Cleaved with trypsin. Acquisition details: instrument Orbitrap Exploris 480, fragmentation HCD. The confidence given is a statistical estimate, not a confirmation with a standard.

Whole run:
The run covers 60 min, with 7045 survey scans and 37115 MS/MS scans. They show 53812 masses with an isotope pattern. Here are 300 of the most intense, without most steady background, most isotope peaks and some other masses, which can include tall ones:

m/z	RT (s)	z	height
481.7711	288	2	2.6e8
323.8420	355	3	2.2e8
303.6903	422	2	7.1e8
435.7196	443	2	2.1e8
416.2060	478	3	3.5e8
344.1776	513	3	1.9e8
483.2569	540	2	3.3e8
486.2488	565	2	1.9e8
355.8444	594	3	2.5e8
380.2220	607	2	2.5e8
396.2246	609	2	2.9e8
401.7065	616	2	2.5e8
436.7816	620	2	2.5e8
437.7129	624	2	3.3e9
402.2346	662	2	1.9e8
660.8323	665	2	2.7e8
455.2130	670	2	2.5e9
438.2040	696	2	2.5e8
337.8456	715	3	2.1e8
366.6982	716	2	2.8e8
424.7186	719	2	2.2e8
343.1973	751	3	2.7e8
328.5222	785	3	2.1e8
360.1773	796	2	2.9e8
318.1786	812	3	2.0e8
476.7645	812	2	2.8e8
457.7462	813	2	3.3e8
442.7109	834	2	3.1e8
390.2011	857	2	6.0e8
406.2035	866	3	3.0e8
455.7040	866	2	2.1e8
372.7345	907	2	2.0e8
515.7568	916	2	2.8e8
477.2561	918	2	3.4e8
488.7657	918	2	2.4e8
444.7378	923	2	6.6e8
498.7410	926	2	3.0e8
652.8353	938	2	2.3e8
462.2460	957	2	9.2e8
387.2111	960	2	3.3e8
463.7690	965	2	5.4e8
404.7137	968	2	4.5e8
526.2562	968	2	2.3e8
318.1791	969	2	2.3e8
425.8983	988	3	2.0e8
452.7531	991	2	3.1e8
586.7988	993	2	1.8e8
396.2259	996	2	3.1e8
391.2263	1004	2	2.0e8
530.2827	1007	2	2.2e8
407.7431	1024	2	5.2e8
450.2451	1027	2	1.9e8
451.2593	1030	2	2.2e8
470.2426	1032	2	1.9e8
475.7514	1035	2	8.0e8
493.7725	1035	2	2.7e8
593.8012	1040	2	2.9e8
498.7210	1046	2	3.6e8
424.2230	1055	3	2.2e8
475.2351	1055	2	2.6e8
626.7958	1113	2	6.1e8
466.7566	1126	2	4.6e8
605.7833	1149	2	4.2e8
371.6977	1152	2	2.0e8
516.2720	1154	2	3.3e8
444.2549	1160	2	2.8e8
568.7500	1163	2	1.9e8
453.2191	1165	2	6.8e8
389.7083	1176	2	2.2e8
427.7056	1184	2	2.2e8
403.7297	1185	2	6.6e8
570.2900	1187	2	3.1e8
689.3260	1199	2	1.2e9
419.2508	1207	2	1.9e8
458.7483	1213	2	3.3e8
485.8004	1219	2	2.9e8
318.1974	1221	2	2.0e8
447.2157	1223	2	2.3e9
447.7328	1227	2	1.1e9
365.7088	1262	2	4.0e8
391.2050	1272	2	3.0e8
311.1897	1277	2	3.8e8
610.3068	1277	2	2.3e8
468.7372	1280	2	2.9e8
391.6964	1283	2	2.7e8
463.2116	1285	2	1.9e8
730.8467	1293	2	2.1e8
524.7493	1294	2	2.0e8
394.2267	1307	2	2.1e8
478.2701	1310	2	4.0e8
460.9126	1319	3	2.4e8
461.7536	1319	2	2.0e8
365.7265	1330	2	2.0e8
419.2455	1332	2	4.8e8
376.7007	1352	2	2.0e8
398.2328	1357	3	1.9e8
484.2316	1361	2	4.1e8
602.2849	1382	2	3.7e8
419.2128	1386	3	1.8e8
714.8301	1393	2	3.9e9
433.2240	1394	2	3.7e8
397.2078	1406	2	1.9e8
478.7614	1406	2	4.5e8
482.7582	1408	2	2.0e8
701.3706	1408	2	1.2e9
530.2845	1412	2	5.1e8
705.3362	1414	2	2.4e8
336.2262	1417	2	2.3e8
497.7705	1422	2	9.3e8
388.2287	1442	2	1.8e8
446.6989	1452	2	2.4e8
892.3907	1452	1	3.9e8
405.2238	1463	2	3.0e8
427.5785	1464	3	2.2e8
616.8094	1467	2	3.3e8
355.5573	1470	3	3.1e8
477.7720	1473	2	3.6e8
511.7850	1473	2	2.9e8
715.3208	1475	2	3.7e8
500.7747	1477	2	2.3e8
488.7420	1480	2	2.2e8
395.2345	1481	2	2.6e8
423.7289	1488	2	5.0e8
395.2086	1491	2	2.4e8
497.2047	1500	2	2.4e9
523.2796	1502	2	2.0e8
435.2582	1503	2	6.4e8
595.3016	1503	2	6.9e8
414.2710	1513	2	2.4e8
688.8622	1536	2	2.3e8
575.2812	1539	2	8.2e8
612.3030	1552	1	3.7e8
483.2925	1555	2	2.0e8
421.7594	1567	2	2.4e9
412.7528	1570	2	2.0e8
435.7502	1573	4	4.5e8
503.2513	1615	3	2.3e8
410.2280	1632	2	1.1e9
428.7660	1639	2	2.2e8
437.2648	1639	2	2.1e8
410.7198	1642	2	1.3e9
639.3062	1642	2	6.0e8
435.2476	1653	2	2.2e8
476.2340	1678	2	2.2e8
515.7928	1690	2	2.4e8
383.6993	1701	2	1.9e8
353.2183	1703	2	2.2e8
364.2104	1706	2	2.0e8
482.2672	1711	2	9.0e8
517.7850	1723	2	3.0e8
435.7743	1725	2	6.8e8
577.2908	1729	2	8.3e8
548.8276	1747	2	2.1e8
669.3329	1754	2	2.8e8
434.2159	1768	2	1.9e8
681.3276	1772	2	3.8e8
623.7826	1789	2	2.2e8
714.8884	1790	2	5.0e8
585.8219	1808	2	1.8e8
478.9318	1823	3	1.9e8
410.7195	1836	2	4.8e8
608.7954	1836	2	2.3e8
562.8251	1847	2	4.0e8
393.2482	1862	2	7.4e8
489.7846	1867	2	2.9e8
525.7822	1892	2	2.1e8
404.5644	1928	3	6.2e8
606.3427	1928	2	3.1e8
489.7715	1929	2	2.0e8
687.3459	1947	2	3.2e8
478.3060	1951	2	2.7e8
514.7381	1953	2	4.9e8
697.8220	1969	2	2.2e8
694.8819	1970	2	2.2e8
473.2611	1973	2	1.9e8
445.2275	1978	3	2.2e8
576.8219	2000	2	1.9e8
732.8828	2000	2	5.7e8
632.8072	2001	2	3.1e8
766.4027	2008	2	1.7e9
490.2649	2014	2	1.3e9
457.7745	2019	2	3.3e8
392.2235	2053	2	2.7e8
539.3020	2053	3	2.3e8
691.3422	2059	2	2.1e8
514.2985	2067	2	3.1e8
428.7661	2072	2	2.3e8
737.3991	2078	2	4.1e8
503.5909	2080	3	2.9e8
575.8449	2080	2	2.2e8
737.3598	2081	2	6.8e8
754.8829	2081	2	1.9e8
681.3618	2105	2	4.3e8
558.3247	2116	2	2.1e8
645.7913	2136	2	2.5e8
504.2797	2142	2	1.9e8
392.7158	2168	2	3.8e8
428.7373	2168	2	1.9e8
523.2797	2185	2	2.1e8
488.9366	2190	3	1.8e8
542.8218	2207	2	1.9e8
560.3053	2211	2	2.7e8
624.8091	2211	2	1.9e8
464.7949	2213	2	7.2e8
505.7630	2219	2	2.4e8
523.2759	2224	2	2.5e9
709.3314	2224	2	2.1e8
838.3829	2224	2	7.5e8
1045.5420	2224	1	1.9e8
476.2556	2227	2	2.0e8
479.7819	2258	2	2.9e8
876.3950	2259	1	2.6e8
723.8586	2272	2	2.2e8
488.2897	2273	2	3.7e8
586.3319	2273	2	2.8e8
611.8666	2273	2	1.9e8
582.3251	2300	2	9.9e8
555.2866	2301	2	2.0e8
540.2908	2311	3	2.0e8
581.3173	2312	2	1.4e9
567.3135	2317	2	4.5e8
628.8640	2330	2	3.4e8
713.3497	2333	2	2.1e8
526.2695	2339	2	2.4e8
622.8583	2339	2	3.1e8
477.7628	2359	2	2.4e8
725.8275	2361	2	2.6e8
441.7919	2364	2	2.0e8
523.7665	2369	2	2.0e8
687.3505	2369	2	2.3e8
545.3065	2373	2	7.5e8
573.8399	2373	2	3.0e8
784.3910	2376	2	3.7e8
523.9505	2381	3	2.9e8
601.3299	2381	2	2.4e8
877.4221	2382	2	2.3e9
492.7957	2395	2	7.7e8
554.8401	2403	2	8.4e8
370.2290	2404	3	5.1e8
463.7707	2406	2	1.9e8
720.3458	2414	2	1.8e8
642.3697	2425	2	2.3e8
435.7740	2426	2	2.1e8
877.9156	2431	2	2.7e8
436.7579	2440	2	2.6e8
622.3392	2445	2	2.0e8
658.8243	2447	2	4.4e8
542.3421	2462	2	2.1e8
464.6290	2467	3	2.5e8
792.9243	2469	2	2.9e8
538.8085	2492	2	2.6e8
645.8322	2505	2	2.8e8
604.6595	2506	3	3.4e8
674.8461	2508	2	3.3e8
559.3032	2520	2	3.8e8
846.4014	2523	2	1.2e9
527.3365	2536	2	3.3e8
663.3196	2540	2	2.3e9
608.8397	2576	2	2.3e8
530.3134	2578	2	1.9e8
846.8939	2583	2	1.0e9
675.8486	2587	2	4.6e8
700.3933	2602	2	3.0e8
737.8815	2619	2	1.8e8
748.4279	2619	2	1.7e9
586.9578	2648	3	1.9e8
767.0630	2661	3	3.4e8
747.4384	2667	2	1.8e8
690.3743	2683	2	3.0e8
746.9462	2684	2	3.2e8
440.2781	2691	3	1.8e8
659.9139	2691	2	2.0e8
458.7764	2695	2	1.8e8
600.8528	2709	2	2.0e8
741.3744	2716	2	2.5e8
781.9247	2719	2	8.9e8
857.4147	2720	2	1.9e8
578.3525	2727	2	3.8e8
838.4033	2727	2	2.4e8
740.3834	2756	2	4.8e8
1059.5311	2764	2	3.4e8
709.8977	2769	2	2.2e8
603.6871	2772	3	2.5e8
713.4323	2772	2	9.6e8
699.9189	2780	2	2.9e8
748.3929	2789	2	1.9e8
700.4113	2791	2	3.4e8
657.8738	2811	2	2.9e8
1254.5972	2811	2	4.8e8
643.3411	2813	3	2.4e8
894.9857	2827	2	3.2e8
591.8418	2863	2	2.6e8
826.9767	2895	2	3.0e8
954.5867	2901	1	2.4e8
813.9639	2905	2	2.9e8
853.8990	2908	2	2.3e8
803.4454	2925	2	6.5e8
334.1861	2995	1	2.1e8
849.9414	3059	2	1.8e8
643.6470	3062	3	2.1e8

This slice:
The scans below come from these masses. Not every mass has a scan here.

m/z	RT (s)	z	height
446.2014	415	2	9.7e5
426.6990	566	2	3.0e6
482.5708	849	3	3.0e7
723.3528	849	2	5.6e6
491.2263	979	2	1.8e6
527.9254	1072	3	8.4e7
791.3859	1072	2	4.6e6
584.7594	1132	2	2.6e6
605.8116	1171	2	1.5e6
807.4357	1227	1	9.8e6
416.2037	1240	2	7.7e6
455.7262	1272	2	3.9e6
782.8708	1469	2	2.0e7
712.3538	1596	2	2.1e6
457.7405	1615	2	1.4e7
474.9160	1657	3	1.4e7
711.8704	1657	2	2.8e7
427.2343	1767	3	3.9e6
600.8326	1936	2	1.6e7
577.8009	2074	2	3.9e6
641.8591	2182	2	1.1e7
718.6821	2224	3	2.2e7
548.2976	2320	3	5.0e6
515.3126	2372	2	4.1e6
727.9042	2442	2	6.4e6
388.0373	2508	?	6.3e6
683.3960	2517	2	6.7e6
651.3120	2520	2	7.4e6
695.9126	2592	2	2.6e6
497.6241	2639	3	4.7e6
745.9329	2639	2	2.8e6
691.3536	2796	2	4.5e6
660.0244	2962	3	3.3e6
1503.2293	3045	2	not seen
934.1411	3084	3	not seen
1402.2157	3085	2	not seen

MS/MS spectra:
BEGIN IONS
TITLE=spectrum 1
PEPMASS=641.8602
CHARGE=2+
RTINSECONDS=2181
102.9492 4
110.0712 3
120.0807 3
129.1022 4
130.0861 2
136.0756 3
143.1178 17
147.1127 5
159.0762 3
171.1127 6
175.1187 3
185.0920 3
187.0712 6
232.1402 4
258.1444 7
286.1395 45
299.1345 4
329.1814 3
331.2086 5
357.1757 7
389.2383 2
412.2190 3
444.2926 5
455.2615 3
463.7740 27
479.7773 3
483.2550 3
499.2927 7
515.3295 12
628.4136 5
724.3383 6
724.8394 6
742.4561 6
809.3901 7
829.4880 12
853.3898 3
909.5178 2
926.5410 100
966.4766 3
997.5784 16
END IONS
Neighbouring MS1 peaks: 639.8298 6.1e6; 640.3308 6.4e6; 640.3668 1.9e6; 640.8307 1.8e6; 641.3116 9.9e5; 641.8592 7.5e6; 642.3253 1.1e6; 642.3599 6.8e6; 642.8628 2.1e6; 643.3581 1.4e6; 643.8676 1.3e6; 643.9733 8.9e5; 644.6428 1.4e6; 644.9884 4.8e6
Fragment annotation:
175.12  y1 +R
232.14  y2 +G
331.21  y3 +V
444.29  y4 +I
515.33  y5 +A
628.41  y6 +L
742.46  y7 +N
829.49  y8 +S
926.54  y9 +P
463.77  y9(2+)
997.58  y10 +A
499.29  y10(2+)
187.07  b2 +AD
286.14  b3 +V
357.18  b4 +A
909.52  y9-17
455.26  y9-17(2+)
159.08  a2
258.14  a3
329.18  a4
143.12  internal VA-28
171.11  internal VA
185.09  internal PS
299.13  internal PSN
412.22  internal PSNL
483.26  internal PSNLA
Peptide: ADVAPSNLAIVGR 0.99

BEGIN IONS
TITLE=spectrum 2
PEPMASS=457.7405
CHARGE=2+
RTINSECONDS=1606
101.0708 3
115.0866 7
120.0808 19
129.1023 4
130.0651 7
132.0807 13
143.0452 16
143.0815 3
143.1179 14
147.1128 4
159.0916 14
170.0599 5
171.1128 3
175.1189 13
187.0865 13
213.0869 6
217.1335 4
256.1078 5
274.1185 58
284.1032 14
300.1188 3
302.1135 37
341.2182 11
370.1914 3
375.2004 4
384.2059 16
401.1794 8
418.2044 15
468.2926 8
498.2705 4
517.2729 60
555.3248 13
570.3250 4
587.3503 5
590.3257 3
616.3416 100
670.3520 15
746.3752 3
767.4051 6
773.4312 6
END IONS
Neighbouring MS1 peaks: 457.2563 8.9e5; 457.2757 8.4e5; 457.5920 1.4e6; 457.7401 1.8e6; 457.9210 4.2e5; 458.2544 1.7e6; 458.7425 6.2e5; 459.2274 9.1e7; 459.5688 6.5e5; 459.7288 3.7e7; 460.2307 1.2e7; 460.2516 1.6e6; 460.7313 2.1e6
Fragment annotation: nothing assigned
Peptide: unknown

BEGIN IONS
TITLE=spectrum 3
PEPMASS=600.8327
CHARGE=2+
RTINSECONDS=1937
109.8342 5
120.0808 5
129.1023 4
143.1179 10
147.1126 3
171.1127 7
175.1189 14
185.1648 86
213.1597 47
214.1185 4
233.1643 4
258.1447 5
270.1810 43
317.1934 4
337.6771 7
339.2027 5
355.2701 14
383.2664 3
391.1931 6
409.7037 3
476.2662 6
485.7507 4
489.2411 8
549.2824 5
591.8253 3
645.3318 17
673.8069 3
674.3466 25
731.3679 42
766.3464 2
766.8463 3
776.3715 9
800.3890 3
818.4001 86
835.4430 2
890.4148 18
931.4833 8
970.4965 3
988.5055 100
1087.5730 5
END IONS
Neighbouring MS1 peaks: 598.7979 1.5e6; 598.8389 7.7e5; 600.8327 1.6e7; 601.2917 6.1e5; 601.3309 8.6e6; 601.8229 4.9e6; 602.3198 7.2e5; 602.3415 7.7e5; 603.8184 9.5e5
Fragment annotation:
175.12  y1 +R
391.19  y3 +TD
674.35  y6 +PSV
337.68  y6(2+)
731.37  y7 +G
818.40  y8 +S
409.70  y8(2+)
931.48  y9 +L
988.51  y10 +G
1087.57  y11 +V
213.16  b2 +LV
270.18  b3 +G
383.27  b4 +L
800.39  y8-18
970.50  y10-18
485.75  y10-18(2+)
185.16  a2
355.27  a4
591.83  p-18(2+)
143.12  internal GL-28
171.11  internal GL
258.14  internal GLS
Peptide: LVGLSGPSVTDR 0.99
Likely interfering peptide: IVVNMGVGDAAR, 2+, precursor 601.32. Ions: y3 317.19, y5 489.24, y7 645.33, y8 776.37, y9 890.41

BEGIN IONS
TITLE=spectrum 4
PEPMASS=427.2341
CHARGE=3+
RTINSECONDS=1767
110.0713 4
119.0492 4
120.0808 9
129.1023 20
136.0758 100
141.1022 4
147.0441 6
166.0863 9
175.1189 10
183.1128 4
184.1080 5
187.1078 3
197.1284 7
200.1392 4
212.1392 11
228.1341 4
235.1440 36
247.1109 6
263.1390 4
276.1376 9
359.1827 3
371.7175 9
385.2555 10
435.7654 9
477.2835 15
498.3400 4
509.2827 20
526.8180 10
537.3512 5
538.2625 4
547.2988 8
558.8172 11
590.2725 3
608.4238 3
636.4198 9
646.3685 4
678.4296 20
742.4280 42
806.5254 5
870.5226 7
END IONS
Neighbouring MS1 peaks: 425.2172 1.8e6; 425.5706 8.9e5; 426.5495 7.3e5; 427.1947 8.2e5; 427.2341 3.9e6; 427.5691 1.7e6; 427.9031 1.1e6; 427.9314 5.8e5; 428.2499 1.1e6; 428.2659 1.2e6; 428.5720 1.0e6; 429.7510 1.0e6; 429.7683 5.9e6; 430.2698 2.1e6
Fragment annotation:
175.12  y1 +R
385.26  y3 +PI
498.34  y4 +L
742.43  y6 +PM[Oxidation]
371.72  y6(2+)
870.52  y7 +K
435.77  y7(2+)
509.28  y8(2+) +M[Oxidation]
558.82  y9(2+) +V
263.14  b2 +YV
678.43  y6-64
806.53  y7-64
477.28  y8-64(2+)
526.82  y9-64(2+)
235.14  a2
247.11  internal VM[Oxidation]
276.14  internal M[Oxidation]K
136.08  imm. Y
Peptide: YVM[Oxidation]KPM[Oxidation]LPIR 0.99

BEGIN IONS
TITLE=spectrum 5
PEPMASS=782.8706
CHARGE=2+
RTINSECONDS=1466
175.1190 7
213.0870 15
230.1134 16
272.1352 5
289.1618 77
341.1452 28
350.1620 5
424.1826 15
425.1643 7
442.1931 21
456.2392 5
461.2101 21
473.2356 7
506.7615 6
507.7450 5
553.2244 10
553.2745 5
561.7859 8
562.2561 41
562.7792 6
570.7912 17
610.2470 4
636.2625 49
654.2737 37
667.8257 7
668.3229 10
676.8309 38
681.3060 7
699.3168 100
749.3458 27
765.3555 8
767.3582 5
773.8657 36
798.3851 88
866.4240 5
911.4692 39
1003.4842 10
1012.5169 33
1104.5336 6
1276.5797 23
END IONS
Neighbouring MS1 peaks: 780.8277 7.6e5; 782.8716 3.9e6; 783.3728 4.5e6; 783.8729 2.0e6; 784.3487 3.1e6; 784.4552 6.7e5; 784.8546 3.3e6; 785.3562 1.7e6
Fragment annotation:
175.12  y1 +R
289.16  y2 +N
461.21  y4 +GD
562.26  y5 +T
699.32  y6 +H
798.39  y7 +V
911.47  y8 +I
456.24  y8(2+)
1012.52  y9 +T
506.76  y9(2+)
570.79  y10(2+) +Q
676.83  y12(2+) +PD
213.09  b2 +[Gln->pyro-Glu]-QT
425.16  b4 +PD
553.22  b5 +Q
654.27  b6 +T
767.36  b7 +I
866.42  b8 +V
1003.48  b9 +H
1104.53  b10 +T
1276.58  b12 +GD
272.14  y2-17
681.31  y6-18
561.79  y10-18(2+)
667.83  y12-18(2+)
668.32  y12-17(2+)
636.26  b6-18
749.35  b7-18
773.87  p-18(2+)
230.11  internal QT
341.15  internal PDQ
442.19  internal TPDQ
Peptide: [Gln->pyro-Glu]-QTPDQTIVHTGDNR 0.99

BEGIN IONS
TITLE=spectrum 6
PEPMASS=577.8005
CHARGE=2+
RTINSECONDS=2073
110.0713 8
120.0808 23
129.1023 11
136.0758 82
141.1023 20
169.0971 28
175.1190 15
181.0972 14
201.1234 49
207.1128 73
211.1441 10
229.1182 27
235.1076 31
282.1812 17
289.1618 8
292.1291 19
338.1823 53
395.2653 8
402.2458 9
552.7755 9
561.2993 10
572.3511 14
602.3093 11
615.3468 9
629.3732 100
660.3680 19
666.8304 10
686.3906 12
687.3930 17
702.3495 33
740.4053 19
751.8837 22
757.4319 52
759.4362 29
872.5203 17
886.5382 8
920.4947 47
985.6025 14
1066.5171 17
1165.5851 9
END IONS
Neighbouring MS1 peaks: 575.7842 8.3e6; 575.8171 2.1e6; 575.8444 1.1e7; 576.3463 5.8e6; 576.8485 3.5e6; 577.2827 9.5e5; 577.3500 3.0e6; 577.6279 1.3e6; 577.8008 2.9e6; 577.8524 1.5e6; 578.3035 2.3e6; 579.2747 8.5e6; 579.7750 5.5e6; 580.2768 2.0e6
Fragment annotation:
175.12  y1 +R
289.16  y2 +N
402.25  y3 +I
572.35  y5 +GL
629.37  y6 +G
757.43  y7 +Q
920.49  y8 +Y
235.11  b2 +SF
740.41  y7-17
207.11  a2
292.13  internal YQ
120.08  imm. F
136.08  imm. Y
Peptide: SFYQGGLINR 0.99

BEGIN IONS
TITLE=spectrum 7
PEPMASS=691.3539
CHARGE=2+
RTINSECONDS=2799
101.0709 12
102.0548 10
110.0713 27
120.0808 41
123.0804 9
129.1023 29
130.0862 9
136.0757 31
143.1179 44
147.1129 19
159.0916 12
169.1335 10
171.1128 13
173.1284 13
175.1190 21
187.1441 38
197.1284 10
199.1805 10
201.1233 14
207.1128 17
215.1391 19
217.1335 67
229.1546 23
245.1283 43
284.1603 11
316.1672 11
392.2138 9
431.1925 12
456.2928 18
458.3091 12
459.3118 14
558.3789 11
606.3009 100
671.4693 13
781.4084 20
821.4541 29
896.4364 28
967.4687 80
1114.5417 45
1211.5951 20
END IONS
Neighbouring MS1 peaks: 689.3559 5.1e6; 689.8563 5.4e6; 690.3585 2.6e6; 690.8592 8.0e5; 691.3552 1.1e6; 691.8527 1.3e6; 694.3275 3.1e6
Fragment annotation:
147.11  y1 +K
392.21  y4 +SGT
781.41  y7 +FEL
896.44  y8 +D
967.47  y9 +A
1114.54  y10 +F
1211.60  y11 +P
606.30  y11(2+)
171.11  b2 +GI
129.10  y1-18
130.09  y1-17
143.12  a2
173.13  internal LS-28
201.12  internal LS
217.13  internal PF-28
245.13  internal PF
316.17  internal PFA
431.19  internal PFAD
102.05  imm. E
120.08  imm. F
Peptide: GIPFADFELSGTK 0.99

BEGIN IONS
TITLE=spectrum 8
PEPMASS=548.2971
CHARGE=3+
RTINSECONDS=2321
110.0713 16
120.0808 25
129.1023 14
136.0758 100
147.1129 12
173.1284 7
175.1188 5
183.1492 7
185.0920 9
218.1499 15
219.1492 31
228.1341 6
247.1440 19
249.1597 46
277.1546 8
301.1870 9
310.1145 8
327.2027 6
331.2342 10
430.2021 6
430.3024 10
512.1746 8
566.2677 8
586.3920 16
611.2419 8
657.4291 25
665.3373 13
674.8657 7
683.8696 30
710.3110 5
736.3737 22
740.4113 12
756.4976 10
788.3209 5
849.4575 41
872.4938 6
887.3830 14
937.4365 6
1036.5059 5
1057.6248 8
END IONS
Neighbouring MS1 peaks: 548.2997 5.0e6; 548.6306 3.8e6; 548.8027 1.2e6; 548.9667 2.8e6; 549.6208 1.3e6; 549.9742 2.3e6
Fragment annotation:
147.11  y1 +K
218.15  y2 +A
331.23  y3 +I
430.30  y4 +V
586.39  y6 +GV
657.43  y7 +A
756.50  y8 +V
1057.62  y11 +SDV
683.87  y14(2+) +N[Deamidated]GH
740.41  y15(2+) +L
277.15  b2 +YL
788.32  b7
887.38  b8 +V
129.10  y1-18
674.87  y14-18(2+)
249.16  a2
228.13  internal VAG
310.11  internal N[Deamidated]GH
327.20  internal VVAG
110.07  imm. H
136.08  imm. Y
Peptide: YLN[Deamidated]GHSDVVAGVVIAK 0.95

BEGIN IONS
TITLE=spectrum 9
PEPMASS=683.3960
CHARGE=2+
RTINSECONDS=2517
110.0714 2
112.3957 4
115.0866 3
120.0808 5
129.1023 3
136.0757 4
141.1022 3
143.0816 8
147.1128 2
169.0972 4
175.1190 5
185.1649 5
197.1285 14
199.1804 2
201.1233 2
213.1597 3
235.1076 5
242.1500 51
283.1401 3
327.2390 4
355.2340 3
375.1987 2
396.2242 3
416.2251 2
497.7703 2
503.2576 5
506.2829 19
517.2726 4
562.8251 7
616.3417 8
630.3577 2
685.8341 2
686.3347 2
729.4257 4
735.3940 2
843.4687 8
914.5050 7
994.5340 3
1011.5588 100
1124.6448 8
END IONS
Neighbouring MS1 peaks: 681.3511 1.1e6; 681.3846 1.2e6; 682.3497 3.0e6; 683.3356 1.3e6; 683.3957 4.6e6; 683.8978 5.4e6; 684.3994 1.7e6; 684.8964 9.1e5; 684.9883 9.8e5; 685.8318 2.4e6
Fragment annotation:
175.12  y1 +R
375.20  y3 +AQ[Deamidated]
503.26  y4 +Q
616.34  y5 +I
729.43  y6 +L
843.47  y7 +N
914.51  y8 +A
1011.56  y9 +P
506.28  y9(2+)
1124.64  y10 +L
562.83  y10(2+)
143.08  b2 +AA
242.15  b3 +V
355.23  b4 +L
994.53  y9-17
497.77  y9-17(2+)
115.09  a2
327.24  a4
141.10  internal PA-28
169.10  internal PA
185.16  internal VL-28
213.16  internal VL
283.14  internal PAN
396.22  internal LPAN
Peptide: AAVLPANLIQAQ[Deamidated]R 0.95

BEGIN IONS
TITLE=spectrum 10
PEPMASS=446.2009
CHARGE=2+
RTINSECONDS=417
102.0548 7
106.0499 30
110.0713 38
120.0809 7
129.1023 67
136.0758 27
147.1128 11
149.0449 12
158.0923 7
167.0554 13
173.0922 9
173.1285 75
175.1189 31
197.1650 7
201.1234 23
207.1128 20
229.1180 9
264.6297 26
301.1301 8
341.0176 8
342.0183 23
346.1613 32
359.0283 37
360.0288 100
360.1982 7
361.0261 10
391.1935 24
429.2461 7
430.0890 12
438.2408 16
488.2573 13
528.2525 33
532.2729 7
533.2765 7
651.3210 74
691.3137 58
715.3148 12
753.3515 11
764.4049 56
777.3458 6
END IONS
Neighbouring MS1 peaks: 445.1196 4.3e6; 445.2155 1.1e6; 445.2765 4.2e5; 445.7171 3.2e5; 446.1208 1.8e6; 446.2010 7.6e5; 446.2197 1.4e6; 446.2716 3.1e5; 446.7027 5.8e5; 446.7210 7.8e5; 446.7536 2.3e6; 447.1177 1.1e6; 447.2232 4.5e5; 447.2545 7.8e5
Fragment annotation:
106.05  y1 +S
715.31  b7
207.11  a2
110.07  imm. H
120.08  imm. F
Peptide: SFSHQAGAS 0.40

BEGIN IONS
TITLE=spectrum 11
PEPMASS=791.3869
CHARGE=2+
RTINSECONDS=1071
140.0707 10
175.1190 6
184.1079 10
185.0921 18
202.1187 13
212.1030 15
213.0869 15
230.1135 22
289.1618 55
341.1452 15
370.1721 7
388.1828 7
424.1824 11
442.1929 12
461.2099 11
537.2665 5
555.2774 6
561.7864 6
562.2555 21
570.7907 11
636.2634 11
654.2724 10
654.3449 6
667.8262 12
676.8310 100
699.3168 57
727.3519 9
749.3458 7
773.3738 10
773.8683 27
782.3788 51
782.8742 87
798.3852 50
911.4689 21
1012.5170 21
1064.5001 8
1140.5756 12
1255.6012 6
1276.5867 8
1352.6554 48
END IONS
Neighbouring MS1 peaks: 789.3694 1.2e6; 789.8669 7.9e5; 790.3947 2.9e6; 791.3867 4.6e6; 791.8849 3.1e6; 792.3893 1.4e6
Against scan 5, the neutral mass is about 17.03 Da heavier. The peaks in common include scan 5's y4, y5, y6, y7, y8, y9, y10(2+) and y12(2+). Moved by the same mass: scan 5's b2 to 230.11, b4 to 442.19.
Fragment annotation:
175.12  y1 +R
289.16  y2 +N
461.21  y4 +GD
562.26  y5 +T
699.32  y6 +H
798.39  y7 +V
911.47  y8 +I
1012.52  y9 +T
1140.58  y10 +Q
570.79  y10(2+)
1255.60  y11 +D
1352.66  y12 +P
676.83  y12(2+)
727.35  y13(2+) +T
230.11  b2 +QT
442.19  b4 +PD
561.79  y10-18(2+)
667.83  y12-18(2+)
212.10  b2-18
213.09  b2-17
424.18  b4-18
654.27  b6-17
1276.59  b12-17
202.12  a2
782.38  p-18(2+)
782.87  p-17(2+)
341.15  internal PDQ
555.28  internal PDQTI
654.34  internal PDQTIV
Peptide: QTPDQTIVHTGDNR 0.99

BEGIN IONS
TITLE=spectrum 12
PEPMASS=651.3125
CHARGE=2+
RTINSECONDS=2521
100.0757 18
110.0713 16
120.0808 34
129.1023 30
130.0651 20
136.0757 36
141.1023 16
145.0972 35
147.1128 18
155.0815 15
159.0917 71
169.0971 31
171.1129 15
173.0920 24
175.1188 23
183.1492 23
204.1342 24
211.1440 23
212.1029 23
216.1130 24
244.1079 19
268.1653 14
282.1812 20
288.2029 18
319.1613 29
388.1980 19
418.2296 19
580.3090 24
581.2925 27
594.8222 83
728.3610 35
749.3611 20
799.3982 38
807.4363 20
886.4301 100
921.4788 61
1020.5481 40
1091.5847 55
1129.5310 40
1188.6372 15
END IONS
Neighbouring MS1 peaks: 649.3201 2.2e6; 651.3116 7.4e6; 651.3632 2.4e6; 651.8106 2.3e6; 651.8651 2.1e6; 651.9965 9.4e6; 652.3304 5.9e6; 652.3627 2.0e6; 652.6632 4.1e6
Fragment annotation:
147.11  y1 +K
204.13  y2 +G
319.16  y3 +D
418.23  y4 +V
581.29  y5 +Y
728.36  y6 +F
799.40  y7 +A
886.43  y8 +S
1129.53  y10 +GW
173.09  b2 +AT
129.10  y1-18
155.08  b2-18
212.10  b3-18
145.10  a2
216.11  internal GW-28
244.11  internal GW
120.08  imm. F
136.08  imm. Y
159.09  imm. W
Peptide: ATGWSAFYVDGK 0.99
Likely interfering peptide: LPAVNNIYELR, 2+, precursor 651.36. Ions: y1 175.12, b2 211.14, b3 282.18, y2 288.20, y4 580.31, y6 807.44, y7 921.48, y8 1020.55, y9 1091.58, y10 1188.64

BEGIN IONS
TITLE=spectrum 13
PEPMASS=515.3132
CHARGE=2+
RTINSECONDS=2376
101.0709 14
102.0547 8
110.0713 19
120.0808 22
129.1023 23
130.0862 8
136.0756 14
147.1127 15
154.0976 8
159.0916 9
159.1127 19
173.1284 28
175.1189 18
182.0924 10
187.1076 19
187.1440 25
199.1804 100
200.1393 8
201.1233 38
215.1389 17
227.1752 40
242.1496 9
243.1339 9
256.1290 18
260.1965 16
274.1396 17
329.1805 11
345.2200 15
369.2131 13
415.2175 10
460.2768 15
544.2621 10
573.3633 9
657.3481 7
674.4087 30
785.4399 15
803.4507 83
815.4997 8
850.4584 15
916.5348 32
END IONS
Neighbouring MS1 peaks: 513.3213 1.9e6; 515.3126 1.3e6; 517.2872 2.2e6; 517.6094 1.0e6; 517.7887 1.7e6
Fragment annotation:
147.11  y1 +K
260.20  y2 +I
460.28  y4 +AE
573.36  y5 +L
674.41  y6 +T
803.45  y7 +E
916.53  y8 +L
227.18  b2 +IL
129.10  y1-18
130.09  y1-17
785.44  y7-18
199.18  a2
187.14  internal TL-28
215.14  internal TL
243.13  internal LE
415.22  internal ETLA
102.05  imm. E
Peptide: ILETLAEIK 0.99

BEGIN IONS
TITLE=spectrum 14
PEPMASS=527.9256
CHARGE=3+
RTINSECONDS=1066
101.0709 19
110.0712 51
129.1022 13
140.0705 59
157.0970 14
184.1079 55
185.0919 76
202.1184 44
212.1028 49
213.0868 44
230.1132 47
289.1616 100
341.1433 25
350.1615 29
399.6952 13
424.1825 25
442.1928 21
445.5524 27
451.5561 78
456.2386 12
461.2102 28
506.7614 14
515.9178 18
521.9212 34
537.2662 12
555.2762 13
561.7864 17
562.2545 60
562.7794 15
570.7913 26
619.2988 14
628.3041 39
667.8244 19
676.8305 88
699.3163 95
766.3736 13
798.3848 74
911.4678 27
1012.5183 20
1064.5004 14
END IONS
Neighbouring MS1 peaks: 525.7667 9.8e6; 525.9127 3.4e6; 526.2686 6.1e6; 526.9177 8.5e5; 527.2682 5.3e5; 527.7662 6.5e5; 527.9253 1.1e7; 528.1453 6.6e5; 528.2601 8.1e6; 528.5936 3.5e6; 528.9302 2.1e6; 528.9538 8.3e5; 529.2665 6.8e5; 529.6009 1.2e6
Same neutral mass as scan 11, at another charge and at about the same time. Recurring here: that scan's y4, y5, y6, y7, y8, y9, y10(2+) and y12(2+).
Fragment annotation:
289.16  y2 +NR
461.21  y4 +GD
562.25  y5 +T
699.32  y6 +H
350.16  y6(2+)
798.38  y7 +V
399.70  y7(2+)
911.47  y8 +I
456.24  y8(2+)
1012.52  y9 +T
506.76  y9(2+)
570.79  y10(2+) +Q
628.30  y11(2+) +D
676.83  y12(2+) +P
451.56  y12(3+)
230.11  b2 +QT
442.19  b4 +PD
561.79  y10-18(2+)
619.30  y11-18(2+)
667.82  y12-18(2+)
212.10  b2-18
213.09  b2-17
424.18  b4-18
766.37  b7-18
101.07  a1
202.12  a2
521.92  p-18(3+)
341.14  internal PDQ
555.28  internal PDQTI
110.07  imm. H
Peptide: QTPDQTIVHTGDNR 0.99

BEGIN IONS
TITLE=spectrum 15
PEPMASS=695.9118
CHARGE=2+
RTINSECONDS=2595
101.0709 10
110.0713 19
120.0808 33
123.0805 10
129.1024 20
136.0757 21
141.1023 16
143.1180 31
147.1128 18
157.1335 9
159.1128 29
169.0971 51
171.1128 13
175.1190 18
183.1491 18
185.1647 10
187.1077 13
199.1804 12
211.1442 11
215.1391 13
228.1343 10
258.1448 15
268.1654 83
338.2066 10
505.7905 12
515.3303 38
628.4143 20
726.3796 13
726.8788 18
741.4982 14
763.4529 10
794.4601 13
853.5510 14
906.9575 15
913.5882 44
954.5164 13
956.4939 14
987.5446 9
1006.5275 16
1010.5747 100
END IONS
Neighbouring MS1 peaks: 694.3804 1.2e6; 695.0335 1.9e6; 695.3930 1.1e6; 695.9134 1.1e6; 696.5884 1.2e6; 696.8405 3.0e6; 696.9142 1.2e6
Fragment annotation:
175.12  y1 +R
1010.57  y9
505.79  y9(2+)
169.10  b2 +[Delta:H(2)C(2)]-AA
268.17  b3 +V
141.10  a2
101.07  imm. Q
Peptide: [Delta:H(2)C(2)]-AAVLPANLIQAQR 0.35

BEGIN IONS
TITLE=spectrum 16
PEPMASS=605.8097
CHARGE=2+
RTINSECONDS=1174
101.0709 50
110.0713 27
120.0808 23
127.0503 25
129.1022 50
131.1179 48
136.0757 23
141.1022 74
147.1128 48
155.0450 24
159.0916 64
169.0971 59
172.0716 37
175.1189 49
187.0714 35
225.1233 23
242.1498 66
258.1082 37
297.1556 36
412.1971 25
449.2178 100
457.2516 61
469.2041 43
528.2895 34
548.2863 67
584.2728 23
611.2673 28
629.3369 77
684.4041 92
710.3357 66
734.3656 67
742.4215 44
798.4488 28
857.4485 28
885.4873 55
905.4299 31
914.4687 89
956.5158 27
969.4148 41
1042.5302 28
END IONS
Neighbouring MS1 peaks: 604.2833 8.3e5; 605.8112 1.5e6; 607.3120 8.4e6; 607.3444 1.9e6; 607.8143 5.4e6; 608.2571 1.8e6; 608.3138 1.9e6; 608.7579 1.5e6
Fragment annotation:
175.12  y1 +R
457.25  y5
528.29  y6 +A
629.34  y7 +T
742.42  y8 +I
857.45  y9 +D
914.47  y10 +G
1042.53  y11 +Q
169.10  b2 +[Delta:H(2)C(2)]-AA
297.16  b3 +Q
469.20  b5 +GD
548.29  y12-18(2+)
141.10  a2
101.07  imm. Q
Peptide: [Delta:H(2)C(2)]-AAQGDITAPGGAR 0.90

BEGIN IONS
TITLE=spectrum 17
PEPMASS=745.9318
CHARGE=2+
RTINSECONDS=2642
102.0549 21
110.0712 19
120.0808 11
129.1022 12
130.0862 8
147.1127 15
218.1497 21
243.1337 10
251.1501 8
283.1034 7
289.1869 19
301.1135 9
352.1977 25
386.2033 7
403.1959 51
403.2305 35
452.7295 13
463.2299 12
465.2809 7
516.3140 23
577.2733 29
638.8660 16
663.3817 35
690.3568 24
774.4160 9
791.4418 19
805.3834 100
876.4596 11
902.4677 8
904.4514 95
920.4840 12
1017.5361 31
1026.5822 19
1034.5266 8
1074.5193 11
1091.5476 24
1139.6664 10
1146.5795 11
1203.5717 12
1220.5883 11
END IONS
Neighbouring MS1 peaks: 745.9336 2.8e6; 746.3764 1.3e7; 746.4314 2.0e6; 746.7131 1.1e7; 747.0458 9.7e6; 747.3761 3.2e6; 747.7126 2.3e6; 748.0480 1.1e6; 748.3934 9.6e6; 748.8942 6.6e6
Fragment annotation:
147.11  y1 +K
218.15  y2 +A
289.19  y3 +A
1026.58  y10
1139.67  y11 +L
638.87  y12(2+) +H
352.20  b3 +TLH
465.28  b4 +L
129.10  y1-18
130.09  y1-17
102.05  imm. E
110.07  imm. H
Peptide: TLHLGPEELLVAAK 0.90

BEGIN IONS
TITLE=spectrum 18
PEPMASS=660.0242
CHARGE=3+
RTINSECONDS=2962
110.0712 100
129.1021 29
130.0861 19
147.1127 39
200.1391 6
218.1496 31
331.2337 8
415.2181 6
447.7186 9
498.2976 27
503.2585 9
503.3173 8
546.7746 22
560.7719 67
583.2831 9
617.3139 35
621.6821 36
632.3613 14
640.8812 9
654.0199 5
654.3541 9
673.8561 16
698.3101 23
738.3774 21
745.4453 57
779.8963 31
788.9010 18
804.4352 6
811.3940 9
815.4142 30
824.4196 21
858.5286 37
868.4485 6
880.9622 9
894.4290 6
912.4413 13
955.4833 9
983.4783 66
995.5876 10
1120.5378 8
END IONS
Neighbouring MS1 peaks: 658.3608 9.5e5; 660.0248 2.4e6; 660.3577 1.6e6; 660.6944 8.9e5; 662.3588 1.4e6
Fragment annotation:
147.11  y1 +K
218.15  y2 +A
331.23  y3 +L
503.32  y5 +TA
632.36  y6 +E
745.45  y7 +I
858.53  y8 +I
995.59  y9 +H
498.30  y9(2+)
640.88  y12(2+) +LTA
804.44  y15(2+) +PDD
621.68  y17(3+) +VR
583.28  b5
698.31  b6 +D
811.39  b7 +L
912.44  b8 +T
983.48  b9 +A
1120.54  b10 +H
560.77  b10(2+)
617.31  b11(2+) +I
673.86  b12(2+) +I
738.38  b13(2+) +E
788.90  b14(2+) +T
824.42  b15(2+) +A
880.96  b16(2+) +L
129.10  y1-18
130.09  y1-17
200.14  y2-18
894.43  b8-18
447.72  b8-18(2+)
779.90  b14-18(2+)
815.41  b15-18(2+)
955.48  a9
654.02  p-18(3+)
654.35  p-17(3+)
415.22  internal IETA
110.07  imm. H
Peptide: DVRPDDLTAHIIETALAK 0.99

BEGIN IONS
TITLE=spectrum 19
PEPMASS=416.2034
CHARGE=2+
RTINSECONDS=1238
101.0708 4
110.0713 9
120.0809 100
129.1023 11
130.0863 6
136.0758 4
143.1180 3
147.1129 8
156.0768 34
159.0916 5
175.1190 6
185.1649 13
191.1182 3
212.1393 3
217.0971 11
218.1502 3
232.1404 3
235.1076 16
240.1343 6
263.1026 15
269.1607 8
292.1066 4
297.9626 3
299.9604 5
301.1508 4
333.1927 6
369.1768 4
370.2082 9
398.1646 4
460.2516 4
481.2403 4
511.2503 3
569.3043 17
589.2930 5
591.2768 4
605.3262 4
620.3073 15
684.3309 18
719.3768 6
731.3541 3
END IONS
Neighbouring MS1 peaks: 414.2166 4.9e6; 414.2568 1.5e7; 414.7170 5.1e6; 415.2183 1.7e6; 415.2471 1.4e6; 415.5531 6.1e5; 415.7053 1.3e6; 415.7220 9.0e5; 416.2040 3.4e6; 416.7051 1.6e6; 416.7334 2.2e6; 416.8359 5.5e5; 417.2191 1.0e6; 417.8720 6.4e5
Fragment annotation:
156.08  y1 +H
269.16  y2 +L
370.21  y3 +T
569.30  y5 +AQ
684.33  y6 +D
263.10  b2 +FD
481.24  y4-17
235.11  a2
301.15  internal AQT
101.07  imm. Q
110.07  imm. H
120.08  imm. F
Peptide: FDAQTLH 0.98

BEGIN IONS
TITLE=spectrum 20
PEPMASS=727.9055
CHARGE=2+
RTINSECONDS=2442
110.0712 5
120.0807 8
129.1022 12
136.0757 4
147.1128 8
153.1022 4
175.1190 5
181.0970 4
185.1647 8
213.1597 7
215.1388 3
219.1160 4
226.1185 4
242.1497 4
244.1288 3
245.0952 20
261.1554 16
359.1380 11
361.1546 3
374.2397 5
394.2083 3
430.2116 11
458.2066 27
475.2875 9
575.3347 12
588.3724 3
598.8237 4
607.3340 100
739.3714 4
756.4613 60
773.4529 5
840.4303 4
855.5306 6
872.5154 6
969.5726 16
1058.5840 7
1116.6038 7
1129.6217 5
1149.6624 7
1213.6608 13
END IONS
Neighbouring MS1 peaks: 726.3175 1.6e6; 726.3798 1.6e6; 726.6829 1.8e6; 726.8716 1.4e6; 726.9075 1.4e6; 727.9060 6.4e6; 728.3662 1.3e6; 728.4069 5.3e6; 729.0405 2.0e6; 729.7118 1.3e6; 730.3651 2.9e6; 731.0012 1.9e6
Fragment annotation:
147.11  y1 +K
261.16  y2 +N
374.24  y3 +I
475.29  y4 +T
588.37  y5 +L
756.46  y7 +PA
855.53  y8 +V
969.57  y9 +N
1116.60  y10 +M[Oxidation]
1213.66  y11 +P
607.33  y11(2+)
242.15  b3 +AGI
129.10  y1-18
244.13  y2-17
1149.66  y11-64
575.33  y11-64(2+)
598.82  y11-17(2+)
215.14  internal LT
245.10  internal PM[Oxidation]
359.14  internal PM[Oxidation]N
361.15  internal M[Oxidation]NV
458.21  internal PM[Oxidation]NV
Peptide: AGIPM[Oxidation]NVPALTINK 0.99

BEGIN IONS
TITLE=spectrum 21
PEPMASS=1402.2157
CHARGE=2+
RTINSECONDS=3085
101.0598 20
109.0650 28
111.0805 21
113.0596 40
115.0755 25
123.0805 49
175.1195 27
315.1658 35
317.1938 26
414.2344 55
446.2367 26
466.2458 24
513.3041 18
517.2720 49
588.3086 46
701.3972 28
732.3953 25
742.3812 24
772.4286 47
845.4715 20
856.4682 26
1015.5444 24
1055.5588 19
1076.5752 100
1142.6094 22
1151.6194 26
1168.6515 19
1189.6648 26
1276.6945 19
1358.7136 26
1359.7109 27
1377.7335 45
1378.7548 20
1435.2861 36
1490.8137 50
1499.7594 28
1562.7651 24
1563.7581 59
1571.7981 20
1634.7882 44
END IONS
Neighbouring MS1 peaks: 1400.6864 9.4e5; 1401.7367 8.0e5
Fragment annotation:
175.12  y1 +R
317.19  y3 +AA
446.24  y4 +E
517.27  y5 +A
588.31  y6 +A
701.40  y7 +L
772.43  y8 +A
1142.61  y11 +QEI
1358.71  y13 +SE
1562.77  y15 +GM[Oxidation]
315.17  b4
414.23  b5 +V
513.30  b6 +V
742.38  b8 +ND
1359.71  y13+i
1563.76  y15+i
Peptide: SGGLVVNDIAQLAGM[Oxidation]SEQEIALAAEAAR selected as M+3 0.98

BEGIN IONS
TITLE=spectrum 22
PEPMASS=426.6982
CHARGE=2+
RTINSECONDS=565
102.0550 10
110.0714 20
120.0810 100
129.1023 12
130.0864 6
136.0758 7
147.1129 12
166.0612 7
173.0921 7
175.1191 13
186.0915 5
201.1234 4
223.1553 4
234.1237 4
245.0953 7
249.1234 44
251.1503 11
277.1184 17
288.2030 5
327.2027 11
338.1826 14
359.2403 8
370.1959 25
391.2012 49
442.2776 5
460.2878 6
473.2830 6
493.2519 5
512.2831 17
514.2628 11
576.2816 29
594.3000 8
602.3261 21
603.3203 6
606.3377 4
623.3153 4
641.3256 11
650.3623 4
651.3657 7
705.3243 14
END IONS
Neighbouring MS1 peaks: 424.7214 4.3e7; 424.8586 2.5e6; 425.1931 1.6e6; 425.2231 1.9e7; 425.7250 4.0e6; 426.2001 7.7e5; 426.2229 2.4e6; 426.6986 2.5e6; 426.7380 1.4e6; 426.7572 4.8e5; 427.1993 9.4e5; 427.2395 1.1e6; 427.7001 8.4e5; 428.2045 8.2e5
Fragment annotation:
147.11  y1 +K
391.20  y3 +PM[Oxidation]
576.28  y5 +GQ
705.32  y6 +E
277.12  b2 +FE
129.10  y1-18
130.09  y1-17
327.20  y3-64
512.28  y5-64
641.33  y6-64
249.12  a2
245.10  internal PM[Oxidation]
102.06  imm. E
120.08  imm. F
Peptide: FEGQPM[Oxidation]K 0.99

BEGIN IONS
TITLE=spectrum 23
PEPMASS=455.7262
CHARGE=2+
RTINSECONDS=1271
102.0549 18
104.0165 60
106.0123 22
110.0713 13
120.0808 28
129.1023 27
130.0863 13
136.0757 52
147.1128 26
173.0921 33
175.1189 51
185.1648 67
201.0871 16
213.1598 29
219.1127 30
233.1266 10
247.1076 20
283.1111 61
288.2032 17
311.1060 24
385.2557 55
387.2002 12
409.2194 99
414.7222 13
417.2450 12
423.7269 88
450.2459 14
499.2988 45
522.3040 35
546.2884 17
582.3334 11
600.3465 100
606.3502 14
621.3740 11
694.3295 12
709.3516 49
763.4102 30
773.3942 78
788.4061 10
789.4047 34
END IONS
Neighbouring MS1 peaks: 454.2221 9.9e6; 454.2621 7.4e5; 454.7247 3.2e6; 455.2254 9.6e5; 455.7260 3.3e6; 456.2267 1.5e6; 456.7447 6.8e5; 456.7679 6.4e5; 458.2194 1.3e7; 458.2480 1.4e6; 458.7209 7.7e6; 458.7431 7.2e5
Fragment annotation:
175.12  y1 +R
288.20  y2 +L
385.26  y3 +P
499.30  y4 +N
600.35  y5 +T
763.41  y6 +Y
311.11  b2 +M[Oxidation]Y
582.33  y5-18
247.11  b2-64
283.11  a2
423.73  p-64(2+)
136.08  imm. Y
Peptide: M[Oxidation]YTNPLR 0.99

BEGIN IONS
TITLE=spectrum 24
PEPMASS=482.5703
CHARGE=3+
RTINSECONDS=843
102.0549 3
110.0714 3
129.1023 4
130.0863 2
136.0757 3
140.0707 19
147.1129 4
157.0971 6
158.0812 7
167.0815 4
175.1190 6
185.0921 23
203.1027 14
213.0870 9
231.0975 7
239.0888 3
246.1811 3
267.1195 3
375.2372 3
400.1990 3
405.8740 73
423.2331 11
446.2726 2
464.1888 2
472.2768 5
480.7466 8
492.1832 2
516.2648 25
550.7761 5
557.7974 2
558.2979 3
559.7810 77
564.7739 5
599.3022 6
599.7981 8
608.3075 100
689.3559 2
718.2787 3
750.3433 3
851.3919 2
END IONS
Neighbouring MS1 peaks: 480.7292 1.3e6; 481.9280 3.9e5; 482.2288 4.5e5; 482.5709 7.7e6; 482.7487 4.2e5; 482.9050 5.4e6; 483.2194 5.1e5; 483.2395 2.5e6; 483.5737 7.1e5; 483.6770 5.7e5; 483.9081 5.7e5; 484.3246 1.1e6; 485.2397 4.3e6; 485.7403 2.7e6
Fragment annotation:
175.12  y1 +R
375.24  y3 +LS
446.27  y4 +A
689.36  y6 +EN
423.23  y7(2+) +R
480.75  y8(2+) +D
516.26  y9(2+) +A
559.78  y10(2+) +S
608.31  y11(2+) +P
405.87  y11(3+)
231.10  b2 +ET
550.78  y10-18(2+)
599.30  y11-18(2+)
599.80  y11-17(2+)
213.09  b2-18
102.05  a1
203.10  a2
157.10  internal PS-28
167.08  internal PS-18
185.09  internal PS
Peptide: ETPSADRENALSR 0.99

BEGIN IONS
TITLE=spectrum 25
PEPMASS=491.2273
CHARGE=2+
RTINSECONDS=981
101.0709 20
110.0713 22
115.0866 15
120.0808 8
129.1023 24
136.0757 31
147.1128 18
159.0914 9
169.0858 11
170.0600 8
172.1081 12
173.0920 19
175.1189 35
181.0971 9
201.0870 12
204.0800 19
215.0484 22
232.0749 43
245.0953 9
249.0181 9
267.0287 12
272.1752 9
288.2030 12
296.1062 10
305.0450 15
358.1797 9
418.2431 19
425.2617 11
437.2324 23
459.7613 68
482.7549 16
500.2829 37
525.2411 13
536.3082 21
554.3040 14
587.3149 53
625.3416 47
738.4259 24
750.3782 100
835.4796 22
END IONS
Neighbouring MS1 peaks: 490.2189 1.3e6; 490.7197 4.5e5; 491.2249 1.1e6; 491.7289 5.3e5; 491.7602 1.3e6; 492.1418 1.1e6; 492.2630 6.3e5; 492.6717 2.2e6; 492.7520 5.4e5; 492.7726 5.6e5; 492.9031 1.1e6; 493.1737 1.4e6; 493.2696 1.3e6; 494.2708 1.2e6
Fragment annotation:
175.12  y1 +R
500.28  y4 +PVE
587.31  y5 +S
750.38  y6 +Y
232.07  b2 +AC[Carbamidomethyl]
204.08  a2
136.08  imm. Y
Peptide: AC[Carbamidomethyl]YSPVER 0.99

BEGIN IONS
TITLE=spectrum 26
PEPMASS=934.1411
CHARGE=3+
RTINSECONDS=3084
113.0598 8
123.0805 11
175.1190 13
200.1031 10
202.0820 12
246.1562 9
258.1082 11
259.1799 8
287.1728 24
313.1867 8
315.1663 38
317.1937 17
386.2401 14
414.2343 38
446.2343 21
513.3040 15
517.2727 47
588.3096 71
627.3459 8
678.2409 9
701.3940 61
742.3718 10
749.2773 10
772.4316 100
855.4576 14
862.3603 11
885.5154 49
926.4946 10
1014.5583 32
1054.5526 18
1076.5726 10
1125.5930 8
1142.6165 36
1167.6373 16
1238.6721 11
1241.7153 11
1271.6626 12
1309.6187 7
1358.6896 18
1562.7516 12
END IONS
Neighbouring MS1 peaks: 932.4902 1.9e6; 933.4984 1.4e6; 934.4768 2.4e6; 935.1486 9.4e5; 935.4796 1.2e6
Fragment annotation:
175.12  y1 +R
246.16  y2 +A
317.19  y3 +A
446.23  y4 +E
517.27  y5 +A
588.31  y6 +A
701.39  y7 +L
772.43  y8 +A
885.52  y9 +I
1014.56  y10 +E
1142.62  y11 +Q
1271.66  y12 +E
1358.69  y13 +S
1562.75  y15 +GM[Oxidation]
202.08  b3 +SGG
315.17  b4 +L
414.23  b5 +V
513.30  b6 +V
627.35  b7 +N
742.37  b8 +D
855.46  b9 +I
926.49  b10 +A
1054.55  b11 +Q
1167.64  b12 +L
1238.67  b13 +A
1125.59  y11-17
287.17  a4
386.24  a5
200.10  internal AQ
258.11  internal EQ
313.19  internal VVN
Peptide: SGGLVVNDIAQLAGM[Oxidation]SEQEIALAAEAAR 0.99

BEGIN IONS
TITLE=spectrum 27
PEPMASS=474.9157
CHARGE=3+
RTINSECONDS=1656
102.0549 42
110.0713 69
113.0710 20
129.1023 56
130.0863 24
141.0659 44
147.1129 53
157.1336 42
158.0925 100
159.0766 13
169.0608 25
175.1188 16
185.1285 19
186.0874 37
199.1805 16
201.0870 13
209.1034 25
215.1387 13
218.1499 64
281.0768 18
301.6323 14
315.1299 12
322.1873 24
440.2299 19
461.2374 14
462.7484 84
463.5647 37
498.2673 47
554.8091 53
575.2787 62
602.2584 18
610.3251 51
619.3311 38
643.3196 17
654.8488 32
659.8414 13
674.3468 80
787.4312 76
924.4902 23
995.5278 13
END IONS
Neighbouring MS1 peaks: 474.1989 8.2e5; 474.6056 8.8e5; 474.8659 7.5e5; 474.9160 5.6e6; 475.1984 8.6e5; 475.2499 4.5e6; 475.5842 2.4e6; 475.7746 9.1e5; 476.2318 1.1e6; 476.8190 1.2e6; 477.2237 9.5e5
Fragment annotation:
147.11  y1 +K
218.15  y2 +A
461.24  y4 +NE
575.28  y5 +N
674.35  y6 +V
787.43  y7 +L
924.49  y8 +H
462.75  y8(2+)
995.53  y9 +A
498.27  y9(2+)
554.81  y10(2+) +L
619.33  y11(2+) +E
654.85  y12(2+) +A
186.09  b2 +NA
315.13  b3 +E
129.10  y1-18
130.09  y1-17
610.33  y11-18(2+)
169.06  b2-17
158.09  a2
157.13  internal LA-28
185.13  internal LA
201.09  internal AE
209.10  internal AH
322.19  internal LAH
102.05  imm. E
110.07  imm. H
Peptide: NAELAHLVNNEAK 0.99

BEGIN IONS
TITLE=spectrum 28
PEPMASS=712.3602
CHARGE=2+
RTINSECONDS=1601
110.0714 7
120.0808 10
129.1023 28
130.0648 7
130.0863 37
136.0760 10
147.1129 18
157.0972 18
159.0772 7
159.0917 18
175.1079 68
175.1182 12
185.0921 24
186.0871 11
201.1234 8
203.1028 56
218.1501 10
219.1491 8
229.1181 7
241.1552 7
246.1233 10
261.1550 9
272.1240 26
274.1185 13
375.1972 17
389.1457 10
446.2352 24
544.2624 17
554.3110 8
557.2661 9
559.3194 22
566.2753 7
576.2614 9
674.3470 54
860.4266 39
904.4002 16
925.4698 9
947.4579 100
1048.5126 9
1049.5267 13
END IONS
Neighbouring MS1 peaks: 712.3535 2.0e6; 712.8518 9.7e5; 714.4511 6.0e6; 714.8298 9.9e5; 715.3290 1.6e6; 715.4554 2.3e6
Fragment annotation:
147.11  y1 +K
218.15  y2 +A
576.26  y5 +NN[Deamidated]E
925.47  y8 +HLV
186.09  b2 +NA
375.20  b7(2+)
129.10  y1-18
130.09  y1-17
201.12  y2-17
110.07  imm. H
Peptide: NAELAHLVNN[Deamidated]EAK 0.50 / NAELAHLVN[Deamidated]NEAK 0.35
The doubt is over which residue is modified.

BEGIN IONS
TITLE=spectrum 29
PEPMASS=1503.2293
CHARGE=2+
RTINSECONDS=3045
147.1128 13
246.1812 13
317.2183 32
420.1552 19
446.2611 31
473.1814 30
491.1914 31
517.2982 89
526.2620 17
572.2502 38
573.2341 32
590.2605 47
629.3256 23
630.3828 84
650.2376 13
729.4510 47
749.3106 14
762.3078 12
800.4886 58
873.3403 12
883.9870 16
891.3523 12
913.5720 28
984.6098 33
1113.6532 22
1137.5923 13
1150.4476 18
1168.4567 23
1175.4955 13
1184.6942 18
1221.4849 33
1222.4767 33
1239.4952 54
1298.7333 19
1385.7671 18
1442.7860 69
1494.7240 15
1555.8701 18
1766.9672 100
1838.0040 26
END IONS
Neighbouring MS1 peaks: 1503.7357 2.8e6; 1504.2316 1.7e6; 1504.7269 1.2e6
Fragment annotation:
147.11  y1 +K
246.18  y2 +V
317.22  y3 +A
446.26  y4 +E
517.30  y5 +A
630.38  y6 +I
729.45  y7 +V
800.49  y8 +A
913.57  y9 +L
984.61  y10 +A
1113.65  y11 +E
1184.69  y12 +A
1298.73  y13 +N
1385.77  y14 +S
1442.79  y15 +G
1555.87  y16 +L
1766.97  y18 +PN
883.99  y18(2+)
1838.00  y19 +A
420.16  b4
491.19  b5 +A
590.26  b6 +V
762.31  b8 +GD
891.35  b9 +E
1168.46  b12 +GGY
1239.50  b13 +A
473.18  b5-18
526.26  b6-64
572.25  b6-18
573.23  b6-17
873.34  b9-18
1150.45  b12-18
1175.50  b13-64
1221.48  b13-18
1222.48  b13-17
1494.72  p-17(2+)
Peptide: GM[Oxidation]NTAVGDEGGYAPNLGSNAEALAVIAEAVK 0.99

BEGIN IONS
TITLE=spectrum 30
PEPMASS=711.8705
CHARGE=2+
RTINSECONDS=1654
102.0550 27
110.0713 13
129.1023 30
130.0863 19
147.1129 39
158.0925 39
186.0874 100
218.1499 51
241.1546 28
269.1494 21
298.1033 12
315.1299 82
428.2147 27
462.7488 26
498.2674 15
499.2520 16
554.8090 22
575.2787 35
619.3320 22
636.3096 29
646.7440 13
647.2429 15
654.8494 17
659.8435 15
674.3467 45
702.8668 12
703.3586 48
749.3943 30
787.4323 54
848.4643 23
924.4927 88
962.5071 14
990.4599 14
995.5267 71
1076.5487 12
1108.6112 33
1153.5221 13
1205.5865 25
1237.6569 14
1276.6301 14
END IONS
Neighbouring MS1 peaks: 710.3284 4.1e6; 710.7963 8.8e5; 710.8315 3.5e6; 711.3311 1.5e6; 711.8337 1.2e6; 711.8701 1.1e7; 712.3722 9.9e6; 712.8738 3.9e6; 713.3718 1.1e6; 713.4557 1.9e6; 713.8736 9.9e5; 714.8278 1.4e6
The same neutral mass as scan 27, at another charge and at about the same time. Recurring here: that scan's y7, y8, y8(2+), y9, y9(2+), y10(2+), y11(2+) and y12(2+).
Fragment annotation:
147.11  y1 +K
218.15  y2 +A
575.28  y5 +NNE
674.35  y6 +V
787.43  y7 +L
924.49  y8 +H
462.75  y8(2+)
995.53  y9 +A
498.27  y9(2+)
1108.61  y10 +L
554.81  y10(2+)
1237.66  y11 +E
619.33  y11(2+)
654.85  y12(2+) +A
186.09  b2 +NA
315.13  b3 +E
428.21  b4 +L
499.25  b5 +A
636.31  b6 +H
749.39  b7 +L
848.46  b8 +V
962.51  b9 +N
1076.55  b10 +N
1205.59  b11 +E
1276.63  b12 +A
129.10  y1-18
130.09  y1-17
298.10  b3-17
158.09  a2
702.87  p-18(2+)
703.36  p-17(2+)
102.06  imm. E
110.07  imm. H
Peptide: NAELAHLVNNEAK 0.99

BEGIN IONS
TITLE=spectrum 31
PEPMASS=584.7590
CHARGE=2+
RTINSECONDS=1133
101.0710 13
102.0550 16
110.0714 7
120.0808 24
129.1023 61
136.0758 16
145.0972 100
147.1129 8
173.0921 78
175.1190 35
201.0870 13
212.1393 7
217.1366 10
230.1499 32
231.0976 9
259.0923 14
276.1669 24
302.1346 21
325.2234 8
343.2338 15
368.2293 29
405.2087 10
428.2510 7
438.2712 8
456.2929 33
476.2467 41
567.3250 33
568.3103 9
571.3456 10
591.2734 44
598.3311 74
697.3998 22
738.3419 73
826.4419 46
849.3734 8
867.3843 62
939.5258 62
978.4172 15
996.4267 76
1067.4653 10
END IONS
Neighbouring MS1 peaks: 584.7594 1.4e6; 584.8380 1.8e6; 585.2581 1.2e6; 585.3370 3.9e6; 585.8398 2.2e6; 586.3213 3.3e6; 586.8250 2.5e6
Fragment annotation:
175.12  y1 +R
276.17  y2 +T
405.21  y3 +E
476.25  y4 +A
591.27  y5 +D
738.34  y6 +F
867.38  y7 +E
996.43  y8 +E
1067.47  y9 +A
173.09  b2 +TA
302.13  b3 +E
849.37  y7-18
978.42  y8-18
145.10  a2
201.09  internal AE
231.10  internal ET
259.09  internal EE
102.06  imm. E
120.08  imm. F
Peptide: TAEEFDAETR 0.99
Likely interfering peptide: TKIEVPPQTR, 2+, precursor 584.84. Ions: b2 230.15, b3 343.23, b5 571.35, y5 598.33, y6 697.40, y7 826.44, y8 939.53

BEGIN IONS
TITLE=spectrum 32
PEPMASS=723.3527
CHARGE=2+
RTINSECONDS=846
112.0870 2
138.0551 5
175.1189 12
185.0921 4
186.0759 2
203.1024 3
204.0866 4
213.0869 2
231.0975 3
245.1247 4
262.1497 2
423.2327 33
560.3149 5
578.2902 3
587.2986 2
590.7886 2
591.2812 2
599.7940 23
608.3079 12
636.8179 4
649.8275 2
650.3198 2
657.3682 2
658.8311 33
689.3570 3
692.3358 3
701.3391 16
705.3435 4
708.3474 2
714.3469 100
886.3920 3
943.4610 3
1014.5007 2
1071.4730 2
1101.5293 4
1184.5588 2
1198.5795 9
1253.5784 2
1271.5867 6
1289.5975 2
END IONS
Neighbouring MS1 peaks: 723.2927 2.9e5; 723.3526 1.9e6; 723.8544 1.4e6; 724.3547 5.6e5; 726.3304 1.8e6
The same neutral mass as scan 24, in a different charge state and at about the same time. Recurring here: that scan's b2, y1, y6, y7(2+) and y11(2+).
Fragment annotation:
175.12  y1 +R
262.15  y2 +S
560.31  y5 +NAL
689.36  y6 +E
423.23  y7(2+) +R
608.31  y11(2+)
658.83  y12(2+) +T
231.10  b2 +ET
886.39  b8
1071.47  b10 +NA
1184.56  b11 +L
1271.59  b12 +S
245.12  y2-17
943.46  y8-17
1014.50  y9-17
1101.53  y10-17
1198.58  y11-17
599.79  y11-17(2+)
649.83  y12-18(2+)
650.32  y12-17(2+)
213.09  b2-18
1253.58  b12-18
203.10  a2
714.35  p-18(2+)
185.09  internal PS
112.09  imm. R-17
Peptide: ETPSADRENALSR 0.99

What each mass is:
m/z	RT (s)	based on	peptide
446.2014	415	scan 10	SFSHQAGAS (only a guess)
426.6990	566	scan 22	FEGQPM[Oxidation]K
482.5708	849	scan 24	ETPSADRENALSR
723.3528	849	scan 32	ETPSADRENALSR
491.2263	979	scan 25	AC[Carbamidomethyl]YSPVER
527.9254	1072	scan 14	QTPDQTIVHTGDNR
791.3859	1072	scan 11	QTPDQTIVHTGDNR
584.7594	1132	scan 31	TAEEFDAETR
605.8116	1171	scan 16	[Delta:H(2)C(2)]-AAQGDITAPGGAR
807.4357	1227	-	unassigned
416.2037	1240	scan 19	FDAQTLH
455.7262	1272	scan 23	M[Oxidation]YTNPLR
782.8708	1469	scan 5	[Gln->pyro-Glu]-QTPDQTIVHTGDNR
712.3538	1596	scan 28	NAELAHLVNN[Deamidated]EAK (site uncertain)
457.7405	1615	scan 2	unassigned
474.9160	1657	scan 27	NAELAHLVNNEAK
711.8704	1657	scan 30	NAELAHLVNNEAK
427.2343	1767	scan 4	YVM[Oxidation]KPM[Oxidation]LPIR
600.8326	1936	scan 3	LVGLSGPSVTDR
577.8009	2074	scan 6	SFYQGGLINR
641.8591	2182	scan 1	ADVAPSNLAIVGR
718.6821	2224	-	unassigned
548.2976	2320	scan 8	YLN[Deamidated]GHSDVVAGVVIAK
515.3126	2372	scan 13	ILETLAEIK
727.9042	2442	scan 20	AGIPM[Oxidation]NVPALTINK
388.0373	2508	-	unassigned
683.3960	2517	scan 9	AAVLPANLIQAQ[Deamidated]R
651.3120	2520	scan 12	ATGWSAFYVDGK
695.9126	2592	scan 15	[Delta:H(2)C(2)]-AAVLPANLIQAQR (only a guess)
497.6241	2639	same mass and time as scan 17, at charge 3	TLHLGPEELLVAAK
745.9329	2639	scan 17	TLHLGPEELLVAAK
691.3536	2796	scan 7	GIPFADFELSGTK
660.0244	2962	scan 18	DVRPDDLTAHIIETALAK
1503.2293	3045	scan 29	GM[Oxidation]NTAVGDEGGYAPNLGSNAEALAVIAEAVK
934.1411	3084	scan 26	SGGLVVNDIAQLAGM[Oxidation]SEQEIALAAEAAR
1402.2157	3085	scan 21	SGGLVVNDIAQLAGM[Oxidation]SEQEIALAAEAAR selected as M+3